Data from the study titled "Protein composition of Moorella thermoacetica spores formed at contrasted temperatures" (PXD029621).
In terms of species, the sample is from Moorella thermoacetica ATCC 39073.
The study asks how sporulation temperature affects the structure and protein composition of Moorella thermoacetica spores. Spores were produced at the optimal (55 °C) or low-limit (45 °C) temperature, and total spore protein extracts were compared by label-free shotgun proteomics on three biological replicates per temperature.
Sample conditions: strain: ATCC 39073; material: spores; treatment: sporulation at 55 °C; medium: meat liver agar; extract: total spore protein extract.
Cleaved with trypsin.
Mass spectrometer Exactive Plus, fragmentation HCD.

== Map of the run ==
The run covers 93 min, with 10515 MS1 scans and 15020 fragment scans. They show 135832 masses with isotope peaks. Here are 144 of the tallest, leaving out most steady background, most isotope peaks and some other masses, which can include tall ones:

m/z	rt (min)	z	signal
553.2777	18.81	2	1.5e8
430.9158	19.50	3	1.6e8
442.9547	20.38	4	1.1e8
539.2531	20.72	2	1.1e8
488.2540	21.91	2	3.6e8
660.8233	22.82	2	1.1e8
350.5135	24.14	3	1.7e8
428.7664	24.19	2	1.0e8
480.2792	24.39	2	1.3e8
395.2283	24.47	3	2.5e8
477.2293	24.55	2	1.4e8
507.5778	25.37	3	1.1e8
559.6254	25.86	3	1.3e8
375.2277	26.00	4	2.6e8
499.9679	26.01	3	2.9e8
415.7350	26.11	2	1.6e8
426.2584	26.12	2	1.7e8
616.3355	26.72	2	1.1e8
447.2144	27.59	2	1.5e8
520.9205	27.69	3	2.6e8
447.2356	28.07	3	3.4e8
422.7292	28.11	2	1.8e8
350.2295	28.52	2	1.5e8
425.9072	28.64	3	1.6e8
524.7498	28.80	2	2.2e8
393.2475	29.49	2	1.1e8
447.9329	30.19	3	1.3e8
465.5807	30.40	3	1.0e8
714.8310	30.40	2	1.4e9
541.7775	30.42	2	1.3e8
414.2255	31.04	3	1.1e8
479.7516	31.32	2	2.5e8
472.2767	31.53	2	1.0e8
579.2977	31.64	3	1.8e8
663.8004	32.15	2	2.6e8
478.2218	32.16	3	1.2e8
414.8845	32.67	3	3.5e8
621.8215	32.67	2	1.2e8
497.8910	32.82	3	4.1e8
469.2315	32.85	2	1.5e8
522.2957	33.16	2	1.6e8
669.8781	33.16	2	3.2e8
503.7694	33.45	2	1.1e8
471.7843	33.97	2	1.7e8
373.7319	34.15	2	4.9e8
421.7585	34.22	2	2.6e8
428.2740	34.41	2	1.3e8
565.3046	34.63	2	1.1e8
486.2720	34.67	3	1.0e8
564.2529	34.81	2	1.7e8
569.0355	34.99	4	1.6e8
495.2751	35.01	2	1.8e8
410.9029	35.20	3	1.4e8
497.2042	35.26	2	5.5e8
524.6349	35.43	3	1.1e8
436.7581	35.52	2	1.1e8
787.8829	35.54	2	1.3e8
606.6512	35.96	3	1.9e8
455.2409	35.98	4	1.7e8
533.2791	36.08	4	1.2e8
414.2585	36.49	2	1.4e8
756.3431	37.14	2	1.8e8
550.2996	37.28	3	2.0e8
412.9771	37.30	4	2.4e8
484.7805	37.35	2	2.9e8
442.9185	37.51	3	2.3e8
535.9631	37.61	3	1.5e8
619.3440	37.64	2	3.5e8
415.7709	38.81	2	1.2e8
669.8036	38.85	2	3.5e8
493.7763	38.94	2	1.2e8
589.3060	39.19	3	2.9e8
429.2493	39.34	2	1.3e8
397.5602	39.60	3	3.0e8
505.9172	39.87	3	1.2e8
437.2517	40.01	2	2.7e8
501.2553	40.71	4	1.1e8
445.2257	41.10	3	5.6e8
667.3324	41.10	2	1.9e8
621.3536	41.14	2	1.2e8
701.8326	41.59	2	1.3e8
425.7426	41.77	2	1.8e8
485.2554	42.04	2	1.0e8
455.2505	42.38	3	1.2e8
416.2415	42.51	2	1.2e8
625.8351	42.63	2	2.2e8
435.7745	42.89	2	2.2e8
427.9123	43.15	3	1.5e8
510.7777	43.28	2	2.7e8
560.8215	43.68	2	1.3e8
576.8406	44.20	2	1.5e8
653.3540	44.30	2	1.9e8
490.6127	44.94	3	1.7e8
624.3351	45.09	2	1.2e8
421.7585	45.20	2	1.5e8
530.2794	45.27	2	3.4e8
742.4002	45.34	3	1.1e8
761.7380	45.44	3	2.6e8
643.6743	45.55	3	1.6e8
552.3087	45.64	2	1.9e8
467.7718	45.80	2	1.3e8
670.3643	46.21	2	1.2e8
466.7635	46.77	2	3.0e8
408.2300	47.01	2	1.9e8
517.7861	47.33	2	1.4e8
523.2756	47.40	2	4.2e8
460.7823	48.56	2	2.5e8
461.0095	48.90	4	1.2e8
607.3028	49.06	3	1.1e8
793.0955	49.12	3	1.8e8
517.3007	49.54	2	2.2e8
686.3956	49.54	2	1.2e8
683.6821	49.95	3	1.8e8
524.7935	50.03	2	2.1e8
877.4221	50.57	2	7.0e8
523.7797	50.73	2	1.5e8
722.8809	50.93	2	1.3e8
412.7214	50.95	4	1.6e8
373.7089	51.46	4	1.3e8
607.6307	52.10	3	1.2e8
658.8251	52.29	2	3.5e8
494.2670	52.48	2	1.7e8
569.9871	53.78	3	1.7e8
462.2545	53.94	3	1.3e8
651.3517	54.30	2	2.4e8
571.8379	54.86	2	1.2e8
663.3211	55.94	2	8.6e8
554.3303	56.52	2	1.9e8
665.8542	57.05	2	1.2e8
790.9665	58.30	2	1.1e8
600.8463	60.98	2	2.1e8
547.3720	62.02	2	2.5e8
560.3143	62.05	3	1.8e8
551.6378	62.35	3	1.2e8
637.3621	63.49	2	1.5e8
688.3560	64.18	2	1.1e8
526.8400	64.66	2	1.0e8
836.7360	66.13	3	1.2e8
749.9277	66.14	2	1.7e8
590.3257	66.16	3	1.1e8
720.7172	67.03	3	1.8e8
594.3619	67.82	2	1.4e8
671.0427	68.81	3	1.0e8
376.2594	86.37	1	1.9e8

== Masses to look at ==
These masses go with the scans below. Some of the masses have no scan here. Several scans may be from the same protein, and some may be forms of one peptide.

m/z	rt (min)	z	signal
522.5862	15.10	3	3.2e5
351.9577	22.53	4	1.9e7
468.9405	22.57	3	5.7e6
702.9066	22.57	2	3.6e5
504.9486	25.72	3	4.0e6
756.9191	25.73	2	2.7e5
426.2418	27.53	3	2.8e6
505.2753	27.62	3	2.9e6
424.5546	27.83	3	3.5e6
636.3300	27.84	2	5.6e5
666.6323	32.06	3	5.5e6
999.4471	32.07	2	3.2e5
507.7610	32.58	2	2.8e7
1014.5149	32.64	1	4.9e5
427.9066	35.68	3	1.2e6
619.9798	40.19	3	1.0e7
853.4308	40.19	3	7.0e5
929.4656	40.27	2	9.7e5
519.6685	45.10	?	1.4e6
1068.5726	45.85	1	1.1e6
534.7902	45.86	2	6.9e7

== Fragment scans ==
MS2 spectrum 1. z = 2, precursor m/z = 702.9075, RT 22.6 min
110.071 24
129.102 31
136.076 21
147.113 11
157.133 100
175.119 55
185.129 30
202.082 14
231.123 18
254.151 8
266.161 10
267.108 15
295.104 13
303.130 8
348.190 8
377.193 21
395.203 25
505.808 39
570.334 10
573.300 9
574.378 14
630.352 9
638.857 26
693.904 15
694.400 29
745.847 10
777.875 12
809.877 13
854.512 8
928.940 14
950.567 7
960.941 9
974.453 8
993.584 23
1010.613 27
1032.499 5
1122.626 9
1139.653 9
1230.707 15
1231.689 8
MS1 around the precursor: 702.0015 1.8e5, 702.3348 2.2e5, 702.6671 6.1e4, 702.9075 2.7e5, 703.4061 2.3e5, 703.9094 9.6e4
Candidate sequences:
  KHEPVAIGRLER (good)
Source protein: Sulfide dehydrogenase (Flavoprotein) subunit SudA (Moth_1517, Q2RIB3)
Explained peaks: 110.071 imm(H) | 157.133 internal AI-CO | 175.119 y1 | 185.129 internal AI | 266.161 b2 | 267.108 internal HE | 377.193 b3-H2O | 395.203 b3 | 505.808 y9^2 | 570.334 y10^2 | 630.352 y11-NH3^2 | 638.857 y11^2 | 693.904 prec-H2O^2 | 694.400 prec-NH3^2 | 993.584 y9-NH3 | 1010.613 y9 | 1122.626 y10-NH3 | 1139.653 y10 | 1230.707 b11

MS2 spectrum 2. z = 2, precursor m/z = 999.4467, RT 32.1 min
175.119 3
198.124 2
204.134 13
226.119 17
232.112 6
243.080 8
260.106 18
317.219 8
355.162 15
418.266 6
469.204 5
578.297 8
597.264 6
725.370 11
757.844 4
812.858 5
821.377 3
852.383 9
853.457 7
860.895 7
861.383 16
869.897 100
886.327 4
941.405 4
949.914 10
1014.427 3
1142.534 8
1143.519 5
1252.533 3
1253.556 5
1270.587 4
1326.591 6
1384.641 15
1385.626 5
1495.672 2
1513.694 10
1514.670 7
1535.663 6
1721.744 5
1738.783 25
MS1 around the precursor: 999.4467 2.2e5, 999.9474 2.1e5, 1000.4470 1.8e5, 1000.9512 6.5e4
Candidate sequences:
  VC(+57.02)PQENQC(+57.02)EKFC(+57.02)TLGK (firm)
Source protein: Sulfide dehydrogenase (Flavoprotein) subunit SudA (Moth_1517, Q2RIB3)
Explained peaks: 198.124 internal PQ-CO | 204.134 y2 | 226.119 internal PQ | 232.112 a2 | 260.106 b2 | 317.219 y3 | 355.162 internal PQE | 418.266 y4 | 469.204 internal PQEN | 578.297 y5 | 597.264 internal PQENQ | 725.370 y6 | 812.858 y13-NH3^2 | 821.377 y13^2 | 853.457 y7 | 860.895 y14-H2O^2 | 861.383 y14-NH3^2 | 869.897 y14^2 | 941.405 y15-NH3^2 | 949.914 y15^2 | 1142.534 y9 | 1253.556 y10-NH3 | 1270.587 y10 | 1384.641 y11 | 1495.672 y12-H2O | 1513.694 y12 | 1721.744 y14-NH3 | 1738.783 y14

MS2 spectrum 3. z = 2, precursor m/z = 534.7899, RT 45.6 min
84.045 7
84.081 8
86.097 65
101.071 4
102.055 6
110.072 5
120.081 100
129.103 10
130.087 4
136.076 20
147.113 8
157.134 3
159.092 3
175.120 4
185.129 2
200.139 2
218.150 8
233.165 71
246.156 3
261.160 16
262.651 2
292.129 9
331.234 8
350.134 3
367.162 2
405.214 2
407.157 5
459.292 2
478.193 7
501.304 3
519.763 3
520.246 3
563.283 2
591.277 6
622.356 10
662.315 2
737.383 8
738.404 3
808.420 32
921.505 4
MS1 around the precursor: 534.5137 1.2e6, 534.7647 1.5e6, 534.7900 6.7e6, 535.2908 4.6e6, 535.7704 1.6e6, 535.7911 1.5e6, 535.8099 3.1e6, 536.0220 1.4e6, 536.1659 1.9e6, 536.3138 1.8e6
Candidate sequences:
  FLADYQLAK (firm)
Source protein: Sulfide dehydrogenase (Flavoprotein) subunit SudA (Moth_1517, Q2RIB3)
Explained peaks: 84.045 imm(Q-NH3) | 84.081 imm(K-NH3) | 86.097 imm(L/I) | 101.071 imm(Q) | 120.081 imm(F) | 129.103 y1-H2O | 130.087 y1-NH3 | 136.076 imm(Y) | 147.113 y1 | 157.134 internal LA-CO | 185.129 internal LA | 200.139 y2-H2O | 218.150 y2 | 233.165 a2 | 261.160 b2 | 292.129 internal YQ | 331.234 y3 | 350.134 internal ADY | 405.214 internal YQL | 407.157 internal DYQ | 459.292 y4 | 478.193 internal ADYQ | 622.356 y5 | 737.383 y6 | 808.420 y7 | 921.505 y8

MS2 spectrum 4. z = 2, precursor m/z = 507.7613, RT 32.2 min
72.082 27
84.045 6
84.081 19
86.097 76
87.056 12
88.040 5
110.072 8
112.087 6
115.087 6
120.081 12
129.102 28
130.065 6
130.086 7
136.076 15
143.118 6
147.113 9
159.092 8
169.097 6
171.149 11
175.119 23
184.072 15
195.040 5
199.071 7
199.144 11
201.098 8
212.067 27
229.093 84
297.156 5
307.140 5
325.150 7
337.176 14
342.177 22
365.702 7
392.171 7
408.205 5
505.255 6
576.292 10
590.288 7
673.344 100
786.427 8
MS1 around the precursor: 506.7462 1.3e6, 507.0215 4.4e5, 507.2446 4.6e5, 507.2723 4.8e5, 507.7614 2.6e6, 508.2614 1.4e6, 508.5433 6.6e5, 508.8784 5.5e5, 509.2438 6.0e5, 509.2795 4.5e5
Candidate sequences:
  NNLPAIC(+57.02)GR (firm)
Source protein: Sulfide dehydrogenase (Flavoprotein) subunit SudA (Moth_1517, Q2RIB3)
Explained peaks: 86.097 imm(L/I) | 87.056 a1 | 112.087 imm(R-NH3) | 169.097 internal PA | 175.119 y1 | 201.098 a2 | 212.067 b2-NH3 | 229.093 b2 | 325.150 b3-NH3 | 337.176 y6^2 | 342.177 b3 | 392.171 y3 | 505.255 y4 | 576.292 y5 | 673.344 y6 | 786.427 y7

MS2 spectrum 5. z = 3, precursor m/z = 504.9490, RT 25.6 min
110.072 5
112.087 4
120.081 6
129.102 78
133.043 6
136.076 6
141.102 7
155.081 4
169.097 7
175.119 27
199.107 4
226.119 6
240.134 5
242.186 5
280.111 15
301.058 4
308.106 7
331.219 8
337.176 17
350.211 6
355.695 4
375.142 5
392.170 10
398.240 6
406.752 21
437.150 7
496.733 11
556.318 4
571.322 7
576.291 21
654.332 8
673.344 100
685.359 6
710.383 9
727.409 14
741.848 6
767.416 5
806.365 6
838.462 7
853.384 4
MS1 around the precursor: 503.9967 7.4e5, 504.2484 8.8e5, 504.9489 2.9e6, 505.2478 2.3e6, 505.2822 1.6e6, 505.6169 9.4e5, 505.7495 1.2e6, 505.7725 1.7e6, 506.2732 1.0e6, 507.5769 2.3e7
Against scan 4, this peptide measures about 498.32 Da heavier. Shared peaks include scan 4's y1, y3, y5, y6 and y6^2. Shifted by that mass: that scan's b2 to 727.409 (b6 here).
Candidate sequences:
  IKEKNNLPAIC(+57.02)GR (firm)
Source protein: Sulfide dehydrogenase (Flavoprotein) subunit SudA (Moth_1517, Q2RIB3)
Explained peaks: 112.087 imm(R-NH3) | 133.043 imm(C(cam)) | 141.102 internal PA-CO | 169.097 internal PA | 175.119 y1 | 242.186 b2 | 337.176 y6^2 | 355.695 b6-NH3^2 | 375.142 y3-NH3 | 392.170 y3 | 576.291 y5 | 673.344 y6 | 710.383 b6-NH3 | 727.409 b6

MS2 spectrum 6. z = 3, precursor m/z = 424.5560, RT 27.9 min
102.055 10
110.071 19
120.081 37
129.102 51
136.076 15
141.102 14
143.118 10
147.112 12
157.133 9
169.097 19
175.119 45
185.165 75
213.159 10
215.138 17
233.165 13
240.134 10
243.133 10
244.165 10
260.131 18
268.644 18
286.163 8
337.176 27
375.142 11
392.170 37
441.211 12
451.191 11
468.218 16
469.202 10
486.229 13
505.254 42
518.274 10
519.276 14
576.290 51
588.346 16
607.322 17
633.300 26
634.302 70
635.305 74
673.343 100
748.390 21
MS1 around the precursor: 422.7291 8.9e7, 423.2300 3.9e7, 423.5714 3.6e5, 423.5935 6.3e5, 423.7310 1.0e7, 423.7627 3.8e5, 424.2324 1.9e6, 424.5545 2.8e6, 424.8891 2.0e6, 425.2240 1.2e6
Compared with scan 5, this peptide measures about 241.18 Da lighter. Shared peaks include that scan's y1, y3, y5, y6 and y6^2. Moved by the same mass: scan 5's b6 to 486.229 (b4 here).
Candidate sequences:
  EKNNLPAIC(+57.02)GR (firm)
Source protein: Sulfide dehydrogenase (Flavoprotein) subunit SudA (Moth_1517, Q2RIB3)
Explained peaks: 102.055 a1 | 175.119 y1 | 240.134 b2-H2O | 337.176 y6^2 | 375.142 y3-NH3 | 392.170 y3 | 468.218 b4-H2O | 469.202 b4-NH3 | 486.229 b4 | 505.254 y4 | 576.290 y5 | 673.343 y6

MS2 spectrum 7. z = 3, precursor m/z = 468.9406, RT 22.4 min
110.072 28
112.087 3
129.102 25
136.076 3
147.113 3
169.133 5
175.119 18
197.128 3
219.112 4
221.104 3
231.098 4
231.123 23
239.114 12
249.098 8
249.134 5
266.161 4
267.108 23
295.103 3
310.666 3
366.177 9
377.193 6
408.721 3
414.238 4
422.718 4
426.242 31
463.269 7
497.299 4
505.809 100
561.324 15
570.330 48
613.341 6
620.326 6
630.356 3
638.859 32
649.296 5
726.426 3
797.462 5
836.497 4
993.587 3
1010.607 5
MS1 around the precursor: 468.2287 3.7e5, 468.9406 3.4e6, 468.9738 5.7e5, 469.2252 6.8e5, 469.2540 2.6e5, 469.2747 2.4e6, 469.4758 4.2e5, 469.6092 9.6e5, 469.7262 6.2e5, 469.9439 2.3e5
The same neutral mass as scan 1, in a different charge state and at about the same time. The peaks in common include that scan's b2, y1, y9, y9^2, y10^2 and y11^2.
Candidate sequences:
  KHEPVAIGRLER (good)
Source protein: Sulfide dehydrogenase (Flavoprotein) subunit SudA (Moth_1517, Q2RIB3)
Explained peaks: 110.072 imm(H) | 112.087 imm(R-NH3) | 169.133 internal PV-CO | 175.119 y1 | 197.128 internal PV | 239.114 internal HE-CO | 249.098 internal HE-H2O | 249.134 b2-NH3 | 266.161 b2 | 267.108 internal HE | 377.193 b3-H2O | 426.242 y11^3 | 463.269 prec-NH3^3 | 497.299 y9-NH3^2 | 505.809 y9^2 | 561.324 y10-H2O^2 | 570.330 y10^2 | 613.341 y5-NH3 | 638.859 y11^2 | 726.426 y6-NH3 | 797.462 y7-NH3 | 993.587 y9-NH3 | 1010.607 y9

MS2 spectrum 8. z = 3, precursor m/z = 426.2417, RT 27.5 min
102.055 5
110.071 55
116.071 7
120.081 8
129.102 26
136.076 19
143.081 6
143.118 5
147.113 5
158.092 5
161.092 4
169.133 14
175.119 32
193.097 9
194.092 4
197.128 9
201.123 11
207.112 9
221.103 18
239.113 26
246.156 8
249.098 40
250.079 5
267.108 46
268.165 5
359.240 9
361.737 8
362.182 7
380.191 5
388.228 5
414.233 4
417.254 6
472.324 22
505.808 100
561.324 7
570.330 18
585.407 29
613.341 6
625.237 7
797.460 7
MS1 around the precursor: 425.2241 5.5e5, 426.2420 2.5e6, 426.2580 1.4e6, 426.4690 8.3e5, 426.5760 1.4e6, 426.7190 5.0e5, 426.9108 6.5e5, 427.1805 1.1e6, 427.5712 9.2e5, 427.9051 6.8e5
Against scan 7, this peptide measures about 128.10 Da lighter. Shared peaks include scan 7's y1, y9^2 and y10^2.
Candidate sequences:
  HEPVAIGRLER (good)
Source protein: Sulfide dehydrogenase (Flavoprotein) subunit SudA (Moth_1517, Q2RIB3)
Explained peaks: 102.055 imm(E) | 110.071 imm(H) | 158.092 y1-NH3 | 169.133 internal PV-CO | 175.119 y1 | 197.128 internal PV | 239.113 a2 | 249.098 b2-H2O | 267.108 b2 | 268.165 internal PVA | 505.808 y9^2 | 561.324 y10-H2O^2 | 570.330 y10^2 | 613.341 y5-NH3 | 797.460 y7-NH3

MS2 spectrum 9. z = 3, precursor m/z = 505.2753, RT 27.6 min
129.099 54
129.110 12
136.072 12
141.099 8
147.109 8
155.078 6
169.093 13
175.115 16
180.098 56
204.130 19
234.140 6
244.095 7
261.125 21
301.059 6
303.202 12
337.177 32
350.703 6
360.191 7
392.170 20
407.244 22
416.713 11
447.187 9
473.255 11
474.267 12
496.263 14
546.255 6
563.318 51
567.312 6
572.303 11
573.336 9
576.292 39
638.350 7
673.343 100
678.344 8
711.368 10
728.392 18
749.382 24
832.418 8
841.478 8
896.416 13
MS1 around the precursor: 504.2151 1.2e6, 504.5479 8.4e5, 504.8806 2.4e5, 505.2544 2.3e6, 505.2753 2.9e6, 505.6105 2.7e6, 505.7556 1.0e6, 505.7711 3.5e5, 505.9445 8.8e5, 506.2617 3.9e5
Candidate sequences:
  IKEKNN(+0.98)LPAIC(+57.02)GR (tentative)
  IKEKN(+0.98)NLPAIC(+57.02)GR (tentative)
The peaks do not settle the modification site.
Source protein: Sulfide dehydrogenase (Flavoprotein) subunit SudA (Moth_1517, Q2RIB3), if the peptide is right
Explained peaks (best match): 337.177 y6^2 | 392.170 y3 | 572.303 y10^2 | 576.292 y5 | 673.343 y6 | 711.368 b6-NH3 | 728.392 b6 | 841.478 b7

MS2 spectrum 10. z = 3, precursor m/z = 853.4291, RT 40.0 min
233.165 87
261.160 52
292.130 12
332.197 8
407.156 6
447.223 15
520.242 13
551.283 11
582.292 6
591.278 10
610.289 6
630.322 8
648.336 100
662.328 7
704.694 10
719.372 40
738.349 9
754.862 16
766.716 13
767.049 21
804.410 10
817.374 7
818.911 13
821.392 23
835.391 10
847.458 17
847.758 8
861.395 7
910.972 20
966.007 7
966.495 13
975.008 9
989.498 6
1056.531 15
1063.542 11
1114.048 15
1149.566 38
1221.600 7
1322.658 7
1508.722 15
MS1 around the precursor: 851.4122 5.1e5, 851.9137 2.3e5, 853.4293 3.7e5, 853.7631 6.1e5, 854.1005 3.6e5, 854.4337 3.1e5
Candidate sequences:
  FLADYQLAKGETASSEKAPPSGYK (firm)
Source protein: Sulfide dehydrogenase (Flavoprotein) subunit SudA (Moth_1517, Q2RIB3)
Explained peaks: 233.165 a2 | 261.160 b2 | 292.130 internal YQ | 332.197 b3 | 407.156 internal DYQ | 447.223 b4 | 520.242 internal DYQL | 551.283 y5 | 582.292 a5 | 610.289 b5 | 630.322 y6-H2O | 648.336 y6 | 719.372 y7 | 738.349 b6 | 754.862 y15^2 | 766.716 y22^3 | 767.049 y22^3 13C | 804.410 y23^3 | 818.911 y16^2 | 847.758 prec-NH3^3 | 910.972 y18^2 | 966.495 y19-NH3^2 | 975.008 y19^2 | 1056.531 y20^2 | 1063.542 y10 | 1114.048 y21^2 | 1149.566 y22^2 | 1221.600 y12 | 1322.658 y13 | 1508.722 y15

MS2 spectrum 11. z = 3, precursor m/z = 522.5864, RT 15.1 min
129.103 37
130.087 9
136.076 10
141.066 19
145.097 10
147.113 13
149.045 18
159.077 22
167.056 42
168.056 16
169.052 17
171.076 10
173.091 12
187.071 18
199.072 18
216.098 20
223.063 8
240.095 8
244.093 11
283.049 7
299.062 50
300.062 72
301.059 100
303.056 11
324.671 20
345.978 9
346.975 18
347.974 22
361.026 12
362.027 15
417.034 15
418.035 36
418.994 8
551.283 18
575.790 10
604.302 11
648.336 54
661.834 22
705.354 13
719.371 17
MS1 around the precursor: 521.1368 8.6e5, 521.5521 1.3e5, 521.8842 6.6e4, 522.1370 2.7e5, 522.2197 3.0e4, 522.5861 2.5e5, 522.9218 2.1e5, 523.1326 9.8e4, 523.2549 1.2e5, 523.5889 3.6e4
Candidate sequences:
  GE(+57.02)TASSEKAPPSGYK (speculative)
  GETASSEK(+57.02)APPSGYK (speculative)
The peaks do not settle the modification site.
Source protein: Sulfide dehydrogenase (Flavoprotein) subunit SudA (Moth_1517, Q2RIB3), if the peptide is right
Explained peaks (best match): 129.103 y1-H2O | 130.087 y1-NH3 | 136.076 imm(Y) | 147.113 y1 | 216.098 a2 | 244.093 b2 | 324.671 y6^2 | 551.283 y5 | 575.790 y11^2 | 648.336 y6 | 661.834 y13^2 | 719.371 y7

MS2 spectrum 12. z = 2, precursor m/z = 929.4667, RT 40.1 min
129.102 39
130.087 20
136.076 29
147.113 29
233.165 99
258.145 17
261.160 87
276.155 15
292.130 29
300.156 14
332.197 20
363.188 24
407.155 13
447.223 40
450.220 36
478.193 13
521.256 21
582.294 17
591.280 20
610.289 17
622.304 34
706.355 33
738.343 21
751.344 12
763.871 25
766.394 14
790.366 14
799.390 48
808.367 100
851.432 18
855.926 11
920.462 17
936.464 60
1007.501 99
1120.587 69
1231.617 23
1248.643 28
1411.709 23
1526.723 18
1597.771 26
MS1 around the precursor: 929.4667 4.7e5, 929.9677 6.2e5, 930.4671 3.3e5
Against scan 10, this peptide measures about 700.35 Da lighter. Recurring here: scan 10's b2, b3, b4, b5 and b6. Shifted by that mass, divided by the ion's charge: that scan's y10 to 363.188 (y3 here), y12 to 521.256 (y5 here), y13 to 622.304 (y6 here), y15 to 808.367 (y8 here), y20^2 to 706.355 (y13^2 here).
Candidate sequences:
  FLADYQLAKGETASSEK (firm)
Source protein: Sulfide dehydrogenase (Flavoprotein) subunit SudA (Moth_1517, Q2RIB3)
Explained peaks: 129.102 y1-H2O | 130.087 y1-NH3 | 136.076 imm(Y) | 147.113 y1 | 233.165 a2 | 258.145 y2-H2O | 261.160 b2 | 276.155 y2 | 292.130 internal YQ | 300.156 internal LAD | 332.197 b3 | 363.188 y3 | 407.155 internal DYQ | 447.223 b4 | 450.220 y4 | 478.193 internal ADYQ | 521.256 y5 | 582.294 a5 | 610.289 b5 | 622.304 y6 | 706.355 y13^2 | 738.343 b6 | 751.344 y7 | 763.871 y14^2 | 790.366 y8-H2O | 799.390 y15^2 | 808.367 y8 | 851.432 b7 | 855.926 y16^2 | 920.462 prec-H2O^2 | 936.464 y9 | 1007.501 y10 | 1120.587 y11 | 1231.617 y12-NH3 | 1248.643 y12 | 1411.709 y13 | 1526.723 y14 | 1597.771 y15

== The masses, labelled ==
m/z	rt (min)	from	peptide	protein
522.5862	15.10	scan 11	GE(+57.02)TASSEKAPPSGYK (only a guess)	Sulfide dehydrogenase (Flavoprotein) subunit SudA (Q2RIB3), if the peptide is right
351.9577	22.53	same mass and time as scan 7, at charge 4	KHEPVAIGRLER	Sulfide dehydrogenase (Flavoprotein) subunit SudA (Q2RIB3)
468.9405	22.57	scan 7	KHEPVAIGRLER	Sulfide dehydrogenase (Flavoprotein) subunit SudA (Q2RIB3)
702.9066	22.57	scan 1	KHEPVAIGRLER	Sulfide dehydrogenase (Flavoprotein) subunit SudA (Q2RIB3)
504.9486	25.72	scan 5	IKEKNNLPAIC(+57.02)GR	Sulfide dehydrogenase (Flavoprotein) subunit SudA (Q2RIB3)
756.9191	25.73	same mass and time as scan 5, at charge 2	IKEKNNLPAIC(+57.02)GR	Sulfide dehydrogenase (Flavoprotein) subunit SudA (Q2RIB3)
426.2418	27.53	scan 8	HEPVAIGRLER	Sulfide dehydrogenase (Flavoprotein) subunit SudA (Q2RIB3)
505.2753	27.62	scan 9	IKEKNN(+0.98)LPAIC(+57.02)GR (only a guess)	Sulfide dehydrogenase (Flavoprotein) subunit SudA (Q2RIB3), if the peptide is right
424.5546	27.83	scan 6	EKNNLPAIC(+57.02)GR	Sulfide dehydrogenase (Flavoprotein) subunit SudA (Q2RIB3)
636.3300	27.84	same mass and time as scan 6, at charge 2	EKNNLPAIC(+57.02)GR	Sulfide dehydrogenase (Flavoprotein) subunit SudA (Q2RIB3)
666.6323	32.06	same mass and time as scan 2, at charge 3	VC(+57.02)PQENQC(+57.02)EKFC(+57.02)TLGK	Sulfide dehydrogenase (Flavoprotein) subunit SudA (Q2RIB3)
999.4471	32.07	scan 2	VC(+57.02)PQENQC(+57.02)EKFC(+57.02)TLGK	Sulfide dehydrogenase (Flavoprotein) subunit SudA (Q2RIB3)
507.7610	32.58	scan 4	NNLPAIC(+57.02)GR	Sulfide dehydrogenase (Flavoprotein) subunit SudA (Q2RIB3)
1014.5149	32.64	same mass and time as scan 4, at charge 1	NNLPAIC(+57.02)GR	Sulfide dehydrogenase (Flavoprotein) subunit SudA (Q2RIB3)
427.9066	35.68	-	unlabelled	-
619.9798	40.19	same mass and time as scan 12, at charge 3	FLADYQLAKGETASSEK	Sulfide dehydrogenase (Flavoprotein) subunit SudA (Q2RIB3)
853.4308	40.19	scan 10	FLADYQLAKGETASSEKAPPSGYK	Sulfide dehydrogenase (Flavoprotein) subunit SudA (Q2RIB3)
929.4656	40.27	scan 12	FLADYQLAKGETASSEK	Sulfide dehydrogenase (Flavoprotein) subunit SudA (Q2RIB3)
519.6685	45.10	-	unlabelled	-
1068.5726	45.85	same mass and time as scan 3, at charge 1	FLADYQLAK	Sulfide dehydrogenase (Flavoprotein) subunit SudA (Q2RIB3)
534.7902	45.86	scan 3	FLADYQLAK	Sulfide dehydrogenase (Flavoprotein) subunit SudA (Q2RIB3)

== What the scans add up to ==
- Scans 1, 2, 3, 4, 5, 6, 7, 8, 10 and 12: 9 peptides of Sulfide dehydrogenase (Flavoprotein) subunit SudA (Moth_1517, Q2RIB3). These scans cover residues 78-142 of its 463 residues. Scans 9 and 11 may belong here too.